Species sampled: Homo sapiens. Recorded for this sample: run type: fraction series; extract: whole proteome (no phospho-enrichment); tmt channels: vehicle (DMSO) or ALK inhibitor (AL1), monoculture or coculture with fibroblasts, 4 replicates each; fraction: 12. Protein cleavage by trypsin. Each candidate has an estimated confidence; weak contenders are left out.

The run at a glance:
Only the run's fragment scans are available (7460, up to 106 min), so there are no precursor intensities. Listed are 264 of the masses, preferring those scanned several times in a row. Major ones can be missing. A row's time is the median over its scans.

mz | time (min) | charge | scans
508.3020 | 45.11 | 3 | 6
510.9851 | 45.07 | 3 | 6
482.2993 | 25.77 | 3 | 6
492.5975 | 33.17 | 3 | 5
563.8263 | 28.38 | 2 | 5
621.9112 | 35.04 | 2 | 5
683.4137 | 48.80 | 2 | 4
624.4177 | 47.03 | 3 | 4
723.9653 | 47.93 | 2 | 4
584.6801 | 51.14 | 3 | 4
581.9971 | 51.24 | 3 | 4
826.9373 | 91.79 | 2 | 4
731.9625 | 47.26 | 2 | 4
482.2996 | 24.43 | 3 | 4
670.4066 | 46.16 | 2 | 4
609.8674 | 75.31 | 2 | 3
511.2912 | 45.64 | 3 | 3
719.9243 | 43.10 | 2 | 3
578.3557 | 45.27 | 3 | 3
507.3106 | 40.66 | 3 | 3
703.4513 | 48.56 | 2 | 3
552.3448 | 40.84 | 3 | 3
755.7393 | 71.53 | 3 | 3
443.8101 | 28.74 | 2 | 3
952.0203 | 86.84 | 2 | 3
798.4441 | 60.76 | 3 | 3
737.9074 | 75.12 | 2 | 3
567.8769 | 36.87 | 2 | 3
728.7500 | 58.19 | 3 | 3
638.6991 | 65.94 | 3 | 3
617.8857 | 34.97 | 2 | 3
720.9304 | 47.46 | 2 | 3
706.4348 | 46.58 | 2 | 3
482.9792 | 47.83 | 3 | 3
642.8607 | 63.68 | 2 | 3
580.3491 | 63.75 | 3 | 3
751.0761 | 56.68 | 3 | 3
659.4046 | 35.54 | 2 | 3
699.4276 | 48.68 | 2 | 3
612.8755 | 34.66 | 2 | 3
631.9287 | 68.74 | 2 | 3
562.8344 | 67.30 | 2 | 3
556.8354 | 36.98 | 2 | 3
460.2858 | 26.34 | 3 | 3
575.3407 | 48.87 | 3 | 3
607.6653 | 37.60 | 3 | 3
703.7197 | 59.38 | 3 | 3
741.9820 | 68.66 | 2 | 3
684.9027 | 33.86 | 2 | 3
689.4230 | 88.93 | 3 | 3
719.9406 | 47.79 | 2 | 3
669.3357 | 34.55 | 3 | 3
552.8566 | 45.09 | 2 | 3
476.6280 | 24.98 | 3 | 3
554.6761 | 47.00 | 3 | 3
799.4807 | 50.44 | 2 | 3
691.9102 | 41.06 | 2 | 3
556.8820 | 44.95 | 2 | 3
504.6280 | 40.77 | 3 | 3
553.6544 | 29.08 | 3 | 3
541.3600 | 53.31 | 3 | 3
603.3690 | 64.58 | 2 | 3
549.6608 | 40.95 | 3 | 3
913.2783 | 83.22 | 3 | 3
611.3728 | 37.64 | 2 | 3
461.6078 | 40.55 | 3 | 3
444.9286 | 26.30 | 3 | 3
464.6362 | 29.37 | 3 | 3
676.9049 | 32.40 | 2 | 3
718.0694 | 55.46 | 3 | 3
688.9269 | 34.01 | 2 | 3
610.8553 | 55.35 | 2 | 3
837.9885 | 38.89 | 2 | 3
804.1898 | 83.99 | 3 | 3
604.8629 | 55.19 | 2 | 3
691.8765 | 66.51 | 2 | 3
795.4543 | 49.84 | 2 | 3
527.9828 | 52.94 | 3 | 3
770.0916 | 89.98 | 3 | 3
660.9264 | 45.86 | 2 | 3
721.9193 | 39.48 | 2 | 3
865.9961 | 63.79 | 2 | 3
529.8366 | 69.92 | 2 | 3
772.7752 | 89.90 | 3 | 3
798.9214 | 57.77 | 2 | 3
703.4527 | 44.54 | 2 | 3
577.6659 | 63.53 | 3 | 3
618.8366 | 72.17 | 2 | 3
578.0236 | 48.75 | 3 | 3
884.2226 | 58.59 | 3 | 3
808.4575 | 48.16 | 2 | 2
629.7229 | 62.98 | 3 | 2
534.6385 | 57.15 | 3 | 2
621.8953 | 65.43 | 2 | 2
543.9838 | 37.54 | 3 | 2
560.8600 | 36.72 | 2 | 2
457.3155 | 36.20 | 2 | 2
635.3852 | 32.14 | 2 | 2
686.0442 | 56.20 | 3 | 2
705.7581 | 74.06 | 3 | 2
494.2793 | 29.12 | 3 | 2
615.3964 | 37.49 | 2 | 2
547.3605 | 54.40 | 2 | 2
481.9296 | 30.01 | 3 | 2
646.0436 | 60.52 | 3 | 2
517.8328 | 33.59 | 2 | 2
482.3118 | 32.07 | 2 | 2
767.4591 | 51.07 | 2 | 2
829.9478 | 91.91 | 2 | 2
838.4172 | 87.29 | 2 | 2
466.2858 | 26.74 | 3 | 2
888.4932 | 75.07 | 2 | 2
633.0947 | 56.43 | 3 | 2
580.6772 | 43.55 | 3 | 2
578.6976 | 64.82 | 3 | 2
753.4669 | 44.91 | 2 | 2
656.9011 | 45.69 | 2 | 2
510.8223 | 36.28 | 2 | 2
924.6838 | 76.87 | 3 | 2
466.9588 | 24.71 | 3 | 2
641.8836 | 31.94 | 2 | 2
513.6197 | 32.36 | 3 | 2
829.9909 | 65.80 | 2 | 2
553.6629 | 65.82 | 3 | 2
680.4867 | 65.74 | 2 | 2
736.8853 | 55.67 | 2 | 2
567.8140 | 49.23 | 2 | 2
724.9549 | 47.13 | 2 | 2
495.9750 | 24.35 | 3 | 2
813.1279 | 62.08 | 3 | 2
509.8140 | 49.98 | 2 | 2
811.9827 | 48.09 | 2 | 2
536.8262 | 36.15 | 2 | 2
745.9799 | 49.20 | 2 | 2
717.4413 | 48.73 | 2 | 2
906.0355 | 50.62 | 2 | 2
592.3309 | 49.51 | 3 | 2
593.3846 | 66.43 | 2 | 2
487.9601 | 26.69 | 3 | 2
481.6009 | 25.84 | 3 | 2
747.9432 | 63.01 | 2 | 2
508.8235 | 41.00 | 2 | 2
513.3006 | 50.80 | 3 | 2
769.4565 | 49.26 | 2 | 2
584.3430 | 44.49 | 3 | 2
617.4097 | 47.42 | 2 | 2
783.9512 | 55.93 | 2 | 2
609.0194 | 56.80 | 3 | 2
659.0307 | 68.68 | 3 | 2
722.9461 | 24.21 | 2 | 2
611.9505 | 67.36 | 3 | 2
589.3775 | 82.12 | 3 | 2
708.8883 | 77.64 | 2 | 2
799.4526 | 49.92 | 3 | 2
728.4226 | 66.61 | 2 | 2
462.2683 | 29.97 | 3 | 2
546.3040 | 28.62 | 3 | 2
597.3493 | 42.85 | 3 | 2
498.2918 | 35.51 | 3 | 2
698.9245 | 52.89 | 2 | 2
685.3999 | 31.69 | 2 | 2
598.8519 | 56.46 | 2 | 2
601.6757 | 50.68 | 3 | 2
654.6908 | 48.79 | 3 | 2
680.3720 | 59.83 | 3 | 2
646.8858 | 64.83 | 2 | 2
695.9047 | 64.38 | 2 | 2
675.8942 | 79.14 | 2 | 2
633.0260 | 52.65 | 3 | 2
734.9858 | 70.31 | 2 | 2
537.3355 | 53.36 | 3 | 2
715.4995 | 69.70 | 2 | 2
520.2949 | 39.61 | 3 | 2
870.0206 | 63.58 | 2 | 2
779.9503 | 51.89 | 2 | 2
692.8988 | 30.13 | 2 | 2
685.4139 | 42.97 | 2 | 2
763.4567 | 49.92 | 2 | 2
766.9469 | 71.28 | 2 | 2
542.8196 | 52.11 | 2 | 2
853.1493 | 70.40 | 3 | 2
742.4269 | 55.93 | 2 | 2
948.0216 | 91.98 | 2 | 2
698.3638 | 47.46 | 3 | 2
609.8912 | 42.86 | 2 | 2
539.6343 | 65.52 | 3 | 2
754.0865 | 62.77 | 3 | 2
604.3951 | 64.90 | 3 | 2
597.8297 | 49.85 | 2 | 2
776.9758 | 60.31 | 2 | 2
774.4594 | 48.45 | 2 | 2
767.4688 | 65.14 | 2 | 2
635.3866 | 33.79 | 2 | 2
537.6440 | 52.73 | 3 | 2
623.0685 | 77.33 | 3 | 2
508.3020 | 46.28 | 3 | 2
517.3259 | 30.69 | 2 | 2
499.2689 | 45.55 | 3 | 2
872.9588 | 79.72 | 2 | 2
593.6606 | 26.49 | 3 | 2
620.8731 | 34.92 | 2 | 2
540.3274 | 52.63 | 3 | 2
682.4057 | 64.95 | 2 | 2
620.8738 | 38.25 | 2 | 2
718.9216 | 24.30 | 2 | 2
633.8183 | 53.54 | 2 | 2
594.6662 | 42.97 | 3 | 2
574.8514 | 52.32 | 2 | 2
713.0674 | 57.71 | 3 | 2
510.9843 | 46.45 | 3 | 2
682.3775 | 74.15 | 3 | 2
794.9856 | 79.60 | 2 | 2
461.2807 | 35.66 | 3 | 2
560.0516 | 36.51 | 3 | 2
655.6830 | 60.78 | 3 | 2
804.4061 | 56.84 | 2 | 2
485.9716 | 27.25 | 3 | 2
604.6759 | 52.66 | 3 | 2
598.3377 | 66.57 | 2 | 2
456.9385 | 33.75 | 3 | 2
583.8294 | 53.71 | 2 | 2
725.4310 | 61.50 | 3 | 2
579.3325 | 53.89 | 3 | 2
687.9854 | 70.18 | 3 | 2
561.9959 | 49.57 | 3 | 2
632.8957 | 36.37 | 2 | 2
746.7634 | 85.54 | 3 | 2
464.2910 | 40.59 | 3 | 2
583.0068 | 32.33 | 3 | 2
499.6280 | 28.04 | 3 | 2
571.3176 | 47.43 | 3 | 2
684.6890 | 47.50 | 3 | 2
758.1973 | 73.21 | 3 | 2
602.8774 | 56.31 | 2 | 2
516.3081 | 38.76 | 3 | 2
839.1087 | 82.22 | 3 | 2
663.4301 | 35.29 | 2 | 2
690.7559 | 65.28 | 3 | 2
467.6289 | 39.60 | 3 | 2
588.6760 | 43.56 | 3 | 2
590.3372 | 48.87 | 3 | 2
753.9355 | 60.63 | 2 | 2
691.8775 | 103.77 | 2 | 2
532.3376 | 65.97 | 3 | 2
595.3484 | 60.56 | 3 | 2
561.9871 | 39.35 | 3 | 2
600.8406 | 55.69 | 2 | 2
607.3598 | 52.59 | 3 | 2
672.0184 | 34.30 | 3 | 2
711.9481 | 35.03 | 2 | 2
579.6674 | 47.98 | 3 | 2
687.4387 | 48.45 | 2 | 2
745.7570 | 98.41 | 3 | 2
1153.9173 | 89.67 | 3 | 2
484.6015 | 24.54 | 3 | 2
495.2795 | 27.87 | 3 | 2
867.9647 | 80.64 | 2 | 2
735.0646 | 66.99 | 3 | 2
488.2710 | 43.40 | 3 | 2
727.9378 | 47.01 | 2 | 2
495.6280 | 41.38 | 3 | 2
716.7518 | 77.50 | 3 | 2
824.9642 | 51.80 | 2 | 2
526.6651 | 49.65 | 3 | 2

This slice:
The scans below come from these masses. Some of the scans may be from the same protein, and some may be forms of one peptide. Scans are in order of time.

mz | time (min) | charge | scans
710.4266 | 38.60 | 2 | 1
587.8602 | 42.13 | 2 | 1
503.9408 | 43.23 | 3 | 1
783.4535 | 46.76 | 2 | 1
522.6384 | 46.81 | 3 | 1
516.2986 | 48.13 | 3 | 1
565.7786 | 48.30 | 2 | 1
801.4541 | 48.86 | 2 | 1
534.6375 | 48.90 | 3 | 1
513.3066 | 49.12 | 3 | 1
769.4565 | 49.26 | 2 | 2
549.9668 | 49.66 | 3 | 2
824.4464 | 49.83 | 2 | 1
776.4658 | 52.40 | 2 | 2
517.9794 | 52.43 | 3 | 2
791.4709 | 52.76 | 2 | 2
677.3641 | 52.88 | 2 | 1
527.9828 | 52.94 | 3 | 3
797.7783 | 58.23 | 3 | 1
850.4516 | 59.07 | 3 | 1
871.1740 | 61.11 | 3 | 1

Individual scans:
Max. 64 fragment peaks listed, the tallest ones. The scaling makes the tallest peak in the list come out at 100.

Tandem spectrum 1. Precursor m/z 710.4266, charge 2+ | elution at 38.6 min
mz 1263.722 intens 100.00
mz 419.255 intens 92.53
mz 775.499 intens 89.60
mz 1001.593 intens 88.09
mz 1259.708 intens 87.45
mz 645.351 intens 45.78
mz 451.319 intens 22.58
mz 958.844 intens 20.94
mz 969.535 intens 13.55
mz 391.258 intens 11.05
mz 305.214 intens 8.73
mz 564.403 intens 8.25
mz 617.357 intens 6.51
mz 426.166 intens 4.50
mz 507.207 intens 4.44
Peak identities: y1 +K[TMTpro] at 451.32, y2 +I at 564.40, y4 +PN at 775.50, y6 +PE at 1001.59, b1 +[TMTpro]-N at 419.26, b3 +PE at 645.35, b6 +PNI at 969.54, a1 at 391.26, a3 at 617.36, tag ion at 305.21
Shortlist:
1. [TMTpro]-NPEPNIK[TMTpro] (98%)

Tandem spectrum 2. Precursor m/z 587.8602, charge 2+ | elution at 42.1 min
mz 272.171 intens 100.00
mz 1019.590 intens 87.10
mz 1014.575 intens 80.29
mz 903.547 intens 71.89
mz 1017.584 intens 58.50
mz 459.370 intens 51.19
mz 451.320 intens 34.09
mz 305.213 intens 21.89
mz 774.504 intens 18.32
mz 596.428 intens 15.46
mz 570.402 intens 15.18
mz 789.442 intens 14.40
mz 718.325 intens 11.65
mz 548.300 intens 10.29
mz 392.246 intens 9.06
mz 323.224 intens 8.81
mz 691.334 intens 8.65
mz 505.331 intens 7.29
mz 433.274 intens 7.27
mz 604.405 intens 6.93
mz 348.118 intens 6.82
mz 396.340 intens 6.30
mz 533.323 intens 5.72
Peak identities: y2 +PR at 272.17, b1 +[TMTpro]-S at 392.25, b2 +I at 505.33, b5 +VAV at 774.50, b6 +E at 903.55, tag ion at 305.21
Shortlist:
1. [TMTpro]-SIVAVEPR (98%)

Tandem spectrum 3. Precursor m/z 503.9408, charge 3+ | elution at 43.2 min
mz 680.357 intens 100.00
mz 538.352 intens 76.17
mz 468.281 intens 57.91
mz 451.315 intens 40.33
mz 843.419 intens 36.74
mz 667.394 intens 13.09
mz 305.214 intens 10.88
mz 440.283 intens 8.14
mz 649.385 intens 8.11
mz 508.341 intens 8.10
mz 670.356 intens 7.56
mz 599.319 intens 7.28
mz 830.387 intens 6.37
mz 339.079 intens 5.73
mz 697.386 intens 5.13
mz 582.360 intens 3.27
Peak identities: y1 +K[TMTpro] at 451.32, y2 +S at 538.35, y3 +E at 667.39, b1 +[TMTpro]-Y at 468.28, b3 +PD at 680.36, b4 +Y at 843.42, y3-18 at 649.39, a1 at 440.28, tag ion at 305.21
Shortlist:
1. [TMTpro]-YPDYESK[TMTpro] (99%)

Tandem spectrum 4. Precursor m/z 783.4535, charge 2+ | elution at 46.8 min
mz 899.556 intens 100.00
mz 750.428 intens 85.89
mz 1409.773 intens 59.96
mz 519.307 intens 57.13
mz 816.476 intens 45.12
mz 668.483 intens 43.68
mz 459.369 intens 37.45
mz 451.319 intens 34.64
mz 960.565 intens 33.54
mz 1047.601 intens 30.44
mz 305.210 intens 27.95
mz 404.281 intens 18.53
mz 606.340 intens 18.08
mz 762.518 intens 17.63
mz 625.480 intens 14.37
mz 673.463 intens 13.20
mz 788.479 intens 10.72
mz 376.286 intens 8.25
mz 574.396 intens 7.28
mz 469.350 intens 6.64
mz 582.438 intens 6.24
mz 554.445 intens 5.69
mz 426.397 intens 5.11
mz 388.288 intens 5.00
Peak identities: y1 +K[TMTpro] at 451.32, y4 +PSD at 750.43, y6 +PL at 960.57, y7 +S at 1047.60, b1 +[TMTpro]-V at 404.28, b2 +D at 519.31, b3 +S at 606.34, b5 +PL at 816.48, a1 at 376.29, a5 at 788.48
Shortlist:
1. [TMTpro]-VDSPLPSDK[TMTpro] (99%)

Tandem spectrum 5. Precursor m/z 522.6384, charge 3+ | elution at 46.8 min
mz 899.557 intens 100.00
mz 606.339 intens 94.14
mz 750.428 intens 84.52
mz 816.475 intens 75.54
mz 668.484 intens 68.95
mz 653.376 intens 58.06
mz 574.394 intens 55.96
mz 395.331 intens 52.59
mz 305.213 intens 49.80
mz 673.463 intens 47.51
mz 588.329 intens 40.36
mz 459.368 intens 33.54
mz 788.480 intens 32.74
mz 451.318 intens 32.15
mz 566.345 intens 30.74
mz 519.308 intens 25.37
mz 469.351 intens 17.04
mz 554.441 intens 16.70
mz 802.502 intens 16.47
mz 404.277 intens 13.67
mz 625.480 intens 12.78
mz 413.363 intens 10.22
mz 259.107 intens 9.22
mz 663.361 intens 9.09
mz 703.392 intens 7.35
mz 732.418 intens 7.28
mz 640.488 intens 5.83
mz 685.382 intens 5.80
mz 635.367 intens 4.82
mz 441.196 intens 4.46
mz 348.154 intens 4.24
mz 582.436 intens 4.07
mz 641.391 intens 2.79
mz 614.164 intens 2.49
The same neutral mass as scan 4, in a different charge state and at about the same time. Shared peaks include scan 4's b1, b2, b3, b5, y1 and y4.
Peak identities: y1 +K[TMTpro] at 451.32, y2 +D at 566.35, y3 +S at 653.38, y4 +P at 750.43, b1 +[TMTpro]-V at 404.28, b2 +D at 519.31, b3 +S at 606.34, b4 +P at 703.39, b5 +L at 816.48, y3-18 at 635.37, y4-18 at 732.42, b3-18 at 588.33, b4-18 at 685.38, a5 at 788.48, tag ion at 305.21
Shortlist:
1. [TMTpro]-VDSPLPSDK[TMTpro] (99%)

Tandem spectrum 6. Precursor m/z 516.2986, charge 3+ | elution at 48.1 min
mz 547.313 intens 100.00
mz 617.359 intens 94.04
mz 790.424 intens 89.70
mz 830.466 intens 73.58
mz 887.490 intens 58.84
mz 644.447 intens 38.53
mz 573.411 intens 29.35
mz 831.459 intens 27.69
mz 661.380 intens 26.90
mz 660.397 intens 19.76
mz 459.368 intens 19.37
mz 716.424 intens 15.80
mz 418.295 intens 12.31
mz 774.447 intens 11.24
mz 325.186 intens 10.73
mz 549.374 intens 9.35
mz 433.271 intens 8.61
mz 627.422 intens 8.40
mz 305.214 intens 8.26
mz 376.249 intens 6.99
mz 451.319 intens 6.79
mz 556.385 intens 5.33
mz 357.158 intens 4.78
Peak identities: y5 at 617.36, y6 +V at 716.42, y8 +GG at 830.47, y9 +G at 887.49, b1 +[TMTpro]-A at 376.25, b2 +G at 433.27, b3 +N at 547.31, b4 +L at 660.40, b7 +GGG at 831.46, tag ion at 305.21
Shortlist:
1. [TMTpro]-AGNLGGGVVTIER (99%)

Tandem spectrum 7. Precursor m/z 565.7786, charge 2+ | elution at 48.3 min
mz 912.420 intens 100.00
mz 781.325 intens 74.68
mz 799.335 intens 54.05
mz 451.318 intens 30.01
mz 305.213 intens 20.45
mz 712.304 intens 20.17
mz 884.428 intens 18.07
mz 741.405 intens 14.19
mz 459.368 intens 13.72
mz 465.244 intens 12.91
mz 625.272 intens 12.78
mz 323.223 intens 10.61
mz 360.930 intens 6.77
Peak identities: b1 +[TMTpro]-C[Carbamidomethyl] at 465.24, b2 +C[Carbamidomethyl] at 625.27, b3 +S at 712.30, b4 +S at 799.34, b5 +L at 912.42, b4-18 at 781.33, a5 at 884.43, tag ion at 305.21
Shortlist:
1. [TMTpro]-C[Carbamidomethyl]C[Carbamidomethyl]SSLLS (98%)

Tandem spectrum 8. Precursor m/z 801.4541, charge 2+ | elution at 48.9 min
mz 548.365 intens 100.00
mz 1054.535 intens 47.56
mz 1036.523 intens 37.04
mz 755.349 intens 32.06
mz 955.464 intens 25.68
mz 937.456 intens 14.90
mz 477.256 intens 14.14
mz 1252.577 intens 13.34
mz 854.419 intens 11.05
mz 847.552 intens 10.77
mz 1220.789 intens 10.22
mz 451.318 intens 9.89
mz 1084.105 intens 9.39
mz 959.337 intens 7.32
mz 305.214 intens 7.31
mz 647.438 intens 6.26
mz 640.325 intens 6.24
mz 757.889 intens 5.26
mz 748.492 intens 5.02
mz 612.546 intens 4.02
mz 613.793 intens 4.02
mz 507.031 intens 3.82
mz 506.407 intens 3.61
Peak identities: y1 +K[TMTpro] at 451.32, y2 +P at 548.37, y3 +V at 647.44, y4 +T at 748.49, y5 +V at 847.55, b2 +[TMTpro]-GD at 477.26, b3 +Y at 640.33, b4 +D at 755.35, b5 +V at 854.42, b6 +T at 955.46, b7 +V at 1054.54, b6-18 at 937.46, b7-18 at 1036.52, tag ion at 305.21
Shortlist:
1. [TMTpro]-GDYDVTVPK[TMTpro] (99%)

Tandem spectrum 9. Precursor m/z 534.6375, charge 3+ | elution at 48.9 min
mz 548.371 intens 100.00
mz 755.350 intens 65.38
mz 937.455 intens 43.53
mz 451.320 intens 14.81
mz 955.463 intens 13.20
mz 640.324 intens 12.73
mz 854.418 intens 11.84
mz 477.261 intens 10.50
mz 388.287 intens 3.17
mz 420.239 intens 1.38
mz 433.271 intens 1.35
Same neutral mass as scan 8, in a different charge state and at about the same time. Recurring here: that scan's b2, b3, b4, b5, b6, y1 and y2.
Peak identities: y1 +K[TMTpro] at 451.32, y2 +P at 548.37, b2 +[TMTpro]-GD at 477.26, b3 +Y at 640.32, b4 +D at 755.35, b5 +V at 854.42, b6 +T at 955.46, b6-18 at 937.46
Shortlist:
1. [TMTpro]-GDYDVTVPK[TMTpro] (99%)

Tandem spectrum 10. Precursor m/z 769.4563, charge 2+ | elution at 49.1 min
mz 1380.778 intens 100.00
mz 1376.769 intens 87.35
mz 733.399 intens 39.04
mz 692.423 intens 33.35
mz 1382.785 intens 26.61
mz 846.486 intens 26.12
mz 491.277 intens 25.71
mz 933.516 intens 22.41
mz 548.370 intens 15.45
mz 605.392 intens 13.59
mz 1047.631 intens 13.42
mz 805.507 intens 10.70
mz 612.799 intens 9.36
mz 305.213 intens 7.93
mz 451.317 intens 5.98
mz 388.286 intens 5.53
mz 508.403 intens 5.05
Peak identities: y1 +K[TMTpro] at 451.32, y2 +P at 548.37, y3 +G at 605.39, y4 +S at 692.42, y5 +I at 805.51, y7 +IE at 1047.63, b2 +[TMTpro]-AD at 491.28, b4 +IE at 733.40, b5 +I at 846.49, b6 +S at 933.52, tag ion at 305.21
Shortlist:
1. [TMTpro]-ADIEISGPK[TMTpro] (99%)

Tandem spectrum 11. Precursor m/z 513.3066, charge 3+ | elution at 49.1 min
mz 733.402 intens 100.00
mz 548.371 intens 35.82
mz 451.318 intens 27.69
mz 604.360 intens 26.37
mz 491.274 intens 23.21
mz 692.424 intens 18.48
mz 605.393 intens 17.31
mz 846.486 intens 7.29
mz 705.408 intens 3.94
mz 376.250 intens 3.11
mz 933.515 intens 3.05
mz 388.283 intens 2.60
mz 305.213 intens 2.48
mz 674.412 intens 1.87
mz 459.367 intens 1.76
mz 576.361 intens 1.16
Same neutral mass as scan 10, in a different charge state and at about the same time. The peaks in common include that scan's b2, b4, b5, b6, y1, y2, y3 and y4.
Peak identities: y1 +K[TMTpro] at 451.32, y2 +P at 548.37, y3 +G at 605.39, y4 +S at 692.42, b1 +[TMTpro]-A at 376.25, b2 +D at 491.27, b3 +I at 604.36, b4 +E at 733.40, b5 +I at 846.49, b6 +S at 933.52, y4-18 at 674.41, a3 at 576.36, a4 at 705.41, tag ion at 305.21
Shortlist:
1. [TMTpro]-ADIEISGPK[TMTpro] (99%)

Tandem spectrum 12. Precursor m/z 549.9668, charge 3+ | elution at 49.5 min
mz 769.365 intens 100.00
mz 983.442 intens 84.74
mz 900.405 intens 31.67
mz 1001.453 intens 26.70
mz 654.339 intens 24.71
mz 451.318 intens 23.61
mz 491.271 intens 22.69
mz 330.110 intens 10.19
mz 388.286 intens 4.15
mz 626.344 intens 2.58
Peak identities: y1 +K[TMTpro] at 451.32, b3 +[TMTpro]-GEY at 654.34, b4 +D at 769.37, b5 +M at 900.41, b6 +T at 1001.45, b6-18 at 983.44, a3 at 626.34
Shortlist:
1. [TMTpro]-GEYDMTVPK[TMTpro] (99%)

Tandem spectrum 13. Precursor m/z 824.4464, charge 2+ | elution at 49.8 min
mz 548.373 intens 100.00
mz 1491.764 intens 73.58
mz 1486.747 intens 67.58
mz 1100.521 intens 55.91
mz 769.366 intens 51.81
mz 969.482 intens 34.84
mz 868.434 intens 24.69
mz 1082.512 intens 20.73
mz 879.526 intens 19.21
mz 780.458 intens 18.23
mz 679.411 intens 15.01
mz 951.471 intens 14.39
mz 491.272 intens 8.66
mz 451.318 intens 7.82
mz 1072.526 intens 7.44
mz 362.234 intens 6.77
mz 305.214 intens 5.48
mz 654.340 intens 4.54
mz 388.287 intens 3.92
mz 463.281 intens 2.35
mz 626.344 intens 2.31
Peak identities: y1 +K[TMTpro] at 451.32, y2 +P at 548.37, y3 +M at 679.41, y4 +T at 780.46, y5 +V at 879.53, b1 +[TMTpro]-G at 362.23, b2 +E at 491.27, b3 +Y at 654.34, b4 +D at 769.37, b5 +V at 868.43, b6 +T at 969.48, b7 +M at 1100.52, b6-18 at 951.47, b7-18 at 1082.51, a2 at 463.28, a3 at 626.34, a7 at 1072.53, tag ion at 305.21
Shortlist:
1. [TMTpro]-GEYDVTMPK[TMTpro] (99%)

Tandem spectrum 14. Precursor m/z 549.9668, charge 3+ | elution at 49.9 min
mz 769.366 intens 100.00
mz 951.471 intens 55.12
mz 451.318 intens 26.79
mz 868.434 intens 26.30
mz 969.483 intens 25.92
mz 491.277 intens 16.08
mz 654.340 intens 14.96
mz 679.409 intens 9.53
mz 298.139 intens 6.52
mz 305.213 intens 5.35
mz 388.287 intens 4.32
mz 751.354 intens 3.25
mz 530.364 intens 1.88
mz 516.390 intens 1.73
Same neutral mass as scan 13, in a different charge state and at about the same time. The peaks in common include scan 13's b2, b3, b4, b5, b6, y1 and y3.
Peak identities: y1 +K[TMTpro] at 451.32, y3 +MP at 679.41, b2 +[TMTpro]-GE at 491.28, b3 +Y at 654.34, b4 +D at 769.37, b5 +V at 868.43, b6 +T at 969.48, y2-18 at 530.36, b4-18 at 751.35, b6-18 at 951.47, tag ion at 305.21
Shortlist:
1. [TMTpro]-GEYDVTMPK[TMTpro] (99%)

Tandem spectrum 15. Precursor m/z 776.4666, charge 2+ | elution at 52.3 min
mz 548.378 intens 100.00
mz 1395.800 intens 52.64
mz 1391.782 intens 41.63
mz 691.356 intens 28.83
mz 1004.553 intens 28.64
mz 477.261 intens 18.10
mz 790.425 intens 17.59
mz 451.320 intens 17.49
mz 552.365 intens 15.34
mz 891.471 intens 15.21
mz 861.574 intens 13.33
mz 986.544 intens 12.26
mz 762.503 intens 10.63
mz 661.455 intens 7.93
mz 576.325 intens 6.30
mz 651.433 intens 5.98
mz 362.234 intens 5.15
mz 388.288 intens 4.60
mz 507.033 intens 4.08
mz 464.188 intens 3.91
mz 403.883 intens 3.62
Peak identities: y1 +K[TMTpro] at 451.32, y3 +LP at 661.46, y4 +T at 762.50, y5 +V at 861.57, b1 +[TMTpro]-G at 362.23, b2 +D at 477.26, b3 +V at 576.33, b4 +D at 691.36, b5 +V at 790.43, b6 +T at 891.47, b7 +L at 1004.55, b7-18 at 986.54
Shortlist:
1. [TMTpro]-GDVDVTLPK[TMTpro] (99%)

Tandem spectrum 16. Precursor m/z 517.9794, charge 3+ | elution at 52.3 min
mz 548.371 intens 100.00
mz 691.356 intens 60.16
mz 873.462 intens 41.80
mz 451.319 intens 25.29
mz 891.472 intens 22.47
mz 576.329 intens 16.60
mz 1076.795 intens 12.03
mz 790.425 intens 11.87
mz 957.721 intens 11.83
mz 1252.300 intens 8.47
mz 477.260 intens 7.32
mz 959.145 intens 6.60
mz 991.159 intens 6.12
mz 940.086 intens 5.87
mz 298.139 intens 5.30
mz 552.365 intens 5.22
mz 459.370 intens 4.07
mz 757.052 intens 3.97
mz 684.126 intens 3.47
The same neutral mass as scan 15, in a different charge state and at about the same time. The peaks in common include that scan's b2, b3, b4, b5, b6 and y1.
Peak identities: y1 +K[TMTpro] at 451.32, y2 +P at 548.37, b2 +[TMTpro]-GD at 477.26, b3 +V at 576.33, b4 +D at 691.36, b5 +V at 790.43, b6 +T at 891.47, b6-18 at 873.46
Shortlist:
1. [TMTpro]-GDVDVTLPK[TMTpro] (95%)

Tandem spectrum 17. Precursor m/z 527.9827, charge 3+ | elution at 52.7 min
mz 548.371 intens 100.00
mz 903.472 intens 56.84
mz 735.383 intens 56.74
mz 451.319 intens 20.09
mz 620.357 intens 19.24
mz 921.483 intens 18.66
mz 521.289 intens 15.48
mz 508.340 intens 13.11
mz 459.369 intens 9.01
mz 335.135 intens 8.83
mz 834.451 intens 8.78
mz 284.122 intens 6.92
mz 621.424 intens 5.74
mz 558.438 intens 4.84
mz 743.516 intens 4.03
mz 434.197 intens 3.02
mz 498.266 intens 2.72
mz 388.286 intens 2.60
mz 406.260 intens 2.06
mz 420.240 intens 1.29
Peak identities: y1 +K[TMTpro] at 451.32, y2 +P at 548.37, b1 +[TMTpro]-T at 406.26, b2 +D at 521.29, b3 +V at 620.36, b4 +D at 735.38, b5 +V at 834.45, b6 +S at 921.48, b6-18 at 903.47
Shortlist:
1. [TMTpro]-TDVDVSLPK[TMTpro] (99%)

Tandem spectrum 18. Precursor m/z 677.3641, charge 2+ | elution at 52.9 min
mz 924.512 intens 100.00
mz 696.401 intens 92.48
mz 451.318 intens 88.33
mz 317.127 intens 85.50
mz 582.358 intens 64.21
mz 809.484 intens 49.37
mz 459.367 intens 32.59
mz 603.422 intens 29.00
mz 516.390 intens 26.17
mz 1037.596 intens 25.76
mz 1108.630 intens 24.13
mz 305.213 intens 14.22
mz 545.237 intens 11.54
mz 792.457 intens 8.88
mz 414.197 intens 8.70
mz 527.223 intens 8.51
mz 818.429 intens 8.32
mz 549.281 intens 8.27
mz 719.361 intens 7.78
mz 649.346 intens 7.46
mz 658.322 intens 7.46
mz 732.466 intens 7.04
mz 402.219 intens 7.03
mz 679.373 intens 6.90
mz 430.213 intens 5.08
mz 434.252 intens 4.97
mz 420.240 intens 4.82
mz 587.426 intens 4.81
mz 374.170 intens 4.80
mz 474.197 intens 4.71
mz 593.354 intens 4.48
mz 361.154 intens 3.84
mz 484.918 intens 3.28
Peak identities: y1 +K[TMTpro] at 451.32, y2 +M at 582.36, y3 +N at 696.40, y4 +L at 809.48, y5 +D at 924.51, y6 +L at 1037.60, y7 +A at 1108.63, b3 +MNA at 317.13, b4 +L at 430.21, b5 +D at 545.24, b6 +L at 658.32, y3-17 at 679.37, y4-17 at 792.46, b5-18 at 527.22, int NALD at 414.20, int DLNM at 474.20, tag ion at 305.21
Shortlist:
1. MNALDLNMK[TMTpro] (99%)

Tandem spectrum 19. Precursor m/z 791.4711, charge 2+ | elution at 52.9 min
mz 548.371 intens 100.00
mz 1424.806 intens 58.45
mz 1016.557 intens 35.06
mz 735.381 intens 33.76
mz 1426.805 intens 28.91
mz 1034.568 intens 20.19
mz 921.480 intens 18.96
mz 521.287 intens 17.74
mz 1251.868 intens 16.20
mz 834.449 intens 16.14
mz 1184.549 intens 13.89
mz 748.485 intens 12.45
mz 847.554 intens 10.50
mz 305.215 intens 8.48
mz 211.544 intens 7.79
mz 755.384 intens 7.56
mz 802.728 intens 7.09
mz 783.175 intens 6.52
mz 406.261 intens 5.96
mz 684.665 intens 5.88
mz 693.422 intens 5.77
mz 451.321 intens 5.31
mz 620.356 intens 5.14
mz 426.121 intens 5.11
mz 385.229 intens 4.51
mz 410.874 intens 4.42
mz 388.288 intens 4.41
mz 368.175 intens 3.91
The same neutral mass as scan 17, at another charge and at about the same time. Recurring here: that scan's b1, b2, b3, b4, b5, b6, y1 and y2.
Peak identities: y1 +K[TMTpro] at 451.32, y2 +P at 548.37, y4 +SL at 748.49, y5 +V at 847.55, b1 +[TMTpro]-T at 406.26, b2 +D at 521.29, b3 +V at 620.36, b4 +D at 735.38, b5 +V at 834.45, b6 +S at 921.48, b7 +L at 1034.57, b7-18 at 1016.56, tag ion at 305.22
Shortlist:
1. [TMTpro]-TDVDVSLPK[TMTpro] (99%)

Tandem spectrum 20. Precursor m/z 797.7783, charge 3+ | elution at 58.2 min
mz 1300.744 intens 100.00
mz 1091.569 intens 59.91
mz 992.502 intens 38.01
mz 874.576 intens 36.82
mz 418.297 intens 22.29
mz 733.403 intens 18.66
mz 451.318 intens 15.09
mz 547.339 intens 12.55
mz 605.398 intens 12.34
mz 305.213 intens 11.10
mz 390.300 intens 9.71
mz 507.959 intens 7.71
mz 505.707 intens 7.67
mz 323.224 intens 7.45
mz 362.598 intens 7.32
Peak identities: y1 +K[TMTpro] at 451.32, y3 +GP at 605.40, y5 +IR at 874.58, y9 at 1300.74, b1 +[TMTpro]-I at 418.30, b2 +E at 547.34, b4 +GE at 733.40, b6 +MQ at 992.50, b7 +V at 1091.57, a1 at 390.30, tag ion at 305.21
Shortlist:
1. [TMTpro]-IEGEMQVPDVDIRGPK[TMTpro] (99%)

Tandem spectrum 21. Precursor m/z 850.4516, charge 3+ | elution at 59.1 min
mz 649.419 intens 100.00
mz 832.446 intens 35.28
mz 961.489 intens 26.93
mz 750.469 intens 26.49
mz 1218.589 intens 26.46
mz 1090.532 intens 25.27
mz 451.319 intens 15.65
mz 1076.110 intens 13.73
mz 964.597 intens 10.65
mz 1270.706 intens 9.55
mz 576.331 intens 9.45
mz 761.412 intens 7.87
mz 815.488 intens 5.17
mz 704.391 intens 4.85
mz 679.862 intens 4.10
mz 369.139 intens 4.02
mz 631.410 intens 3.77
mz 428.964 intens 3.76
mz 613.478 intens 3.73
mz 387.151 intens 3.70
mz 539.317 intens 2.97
Peak identities: y1 +K[TMTpro] at 451.32, y3 +PT at 649.42, y4 +T at 750.47, y6 +LT at 964.60, b3 +[TMTpro]-AAE at 576.33, b5 +AG at 704.39, b6 +G at 761.41, b7 +A at 832.45, b8 +E at 961.49, b9 +E at 1090.53, b10 +Q at 1218.59, y3-18 at 631.41, int EEQ-18 at 369.14, int EEQ at 387.15
Shortlist:
1. [TMTpro]-AAEAGGAEEQYGFLTTPTK[TMTpro] (99%)

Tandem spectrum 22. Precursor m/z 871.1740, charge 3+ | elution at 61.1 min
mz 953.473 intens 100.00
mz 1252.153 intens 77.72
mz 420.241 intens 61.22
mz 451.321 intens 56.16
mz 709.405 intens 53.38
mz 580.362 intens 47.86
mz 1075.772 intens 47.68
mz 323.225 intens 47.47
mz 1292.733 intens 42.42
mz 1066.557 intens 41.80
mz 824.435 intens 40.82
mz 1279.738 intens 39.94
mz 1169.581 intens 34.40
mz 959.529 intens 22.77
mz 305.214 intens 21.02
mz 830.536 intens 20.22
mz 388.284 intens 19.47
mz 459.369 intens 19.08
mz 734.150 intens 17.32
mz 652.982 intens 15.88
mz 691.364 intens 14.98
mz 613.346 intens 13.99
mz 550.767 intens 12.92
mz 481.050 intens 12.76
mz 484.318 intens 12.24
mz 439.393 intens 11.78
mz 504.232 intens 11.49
Peak identities: y1 +K[TMTpro] at 451.32, y2 +E at 580.36, y3 +E at 709.41, y4 +D at 824.44, y5 +E at 953.47, y6 +I at 1066.56, b1 +[TMTpro]-D at 420.24, tag ion at 305.21
Shortlist:
1. [TMTpro]-DIK[TMTpro]PQLELIEDEEK[TMTpro] (98%)

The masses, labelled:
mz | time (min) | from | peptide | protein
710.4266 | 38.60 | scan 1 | [TMTpro]-NPEPNIK[TMTpro] | MAP1B
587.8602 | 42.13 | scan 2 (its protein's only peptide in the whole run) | [TMTpro]-SIVAVEPR | ZMYM4 (rests on one peptide)
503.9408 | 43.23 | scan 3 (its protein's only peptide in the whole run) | [TMTpro]-YPDYESK[TMTpro] | HYOU1 (rests on one peptide)
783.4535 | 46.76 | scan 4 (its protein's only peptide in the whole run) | [TMTpro]-VDSPLPSDK[TMTpro] | TMEM115 (rests on one peptide)
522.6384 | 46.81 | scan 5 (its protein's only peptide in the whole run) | [TMTpro]-VDSPLPSDK[TMTpro] | TMEM115 (rests on one peptide)
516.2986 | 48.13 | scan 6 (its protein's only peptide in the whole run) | [TMTpro]-AGNLGGGVVTIER | RPL22 (rests on one peptide)
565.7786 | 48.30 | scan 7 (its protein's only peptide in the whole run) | [TMTpro]-C[Carbamidomethyl]C[Carbamidomethyl]SSLLS | SFT2D1 (rests on one peptide)
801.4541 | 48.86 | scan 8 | [TMTpro]-GDYDVTVPK[TMTpro] | AHNAK
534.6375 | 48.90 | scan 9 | [TMTpro]-GDYDVTVPK[TMTpro] | AHNAK
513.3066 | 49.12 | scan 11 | [TMTpro]-ADIEISGPK[TMTpro] | AHNAK
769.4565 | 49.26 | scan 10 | [TMTpro]-ADIEISGPK[TMTpro] | AHNAK
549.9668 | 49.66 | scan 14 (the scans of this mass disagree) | [TMTpro]-GEYDVTMPK[TMTpro] | AHNAK
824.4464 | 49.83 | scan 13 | [TMTpro]-GEYDVTMPK[TMTpro] | AHNAK
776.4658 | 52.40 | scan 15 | [TMTpro]-GDVDVTLPK[TMTpro] | AHNAK
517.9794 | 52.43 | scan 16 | [TMTpro]-GDVDVTLPK[TMTpro] | AHNAK
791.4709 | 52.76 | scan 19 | [TMTpro]-TDVDVSLPK[TMTpro] | AHNAK
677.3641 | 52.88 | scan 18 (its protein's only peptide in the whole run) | MNALDLNMK[TMTpro] | HMOX2 (rests on one peptide)
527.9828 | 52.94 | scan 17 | [TMTpro]-TDVDVSLPK[TMTpro] | AHNAK
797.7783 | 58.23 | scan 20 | [TMTpro]-IEGEMQVPDVDIRGPK[TMTpro] | AHNAK
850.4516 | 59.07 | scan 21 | [TMTpro]-AAEAGGAEEQYGFLTTPTK[TMTpro] | MAP1B
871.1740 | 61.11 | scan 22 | [TMTpro]-DIK[TMTpro]PQLELIEDEEK[TMTpro] | MAP1B

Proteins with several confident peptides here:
- Scans 1, 21 and 22: 3 peptides of Microtubule-associated protein 1B (MAP1B, P46821). These scans cover residues 367-373, 853-866 and 1052-1070 of its 2468 residues.
- Scans 8, 9, 10, 11, 12, 13, 14, 15, 16, 17, 19 and 20: 7 peptides of Neuroblast differentiation-associated protein AHNAK (AHNAK, Q09666). These scans cover residues 834-842, 962-970, 1092-1107, 1467-1475, 1595-1603, 4343-4351 and 4737-4745 of its 5890 residues.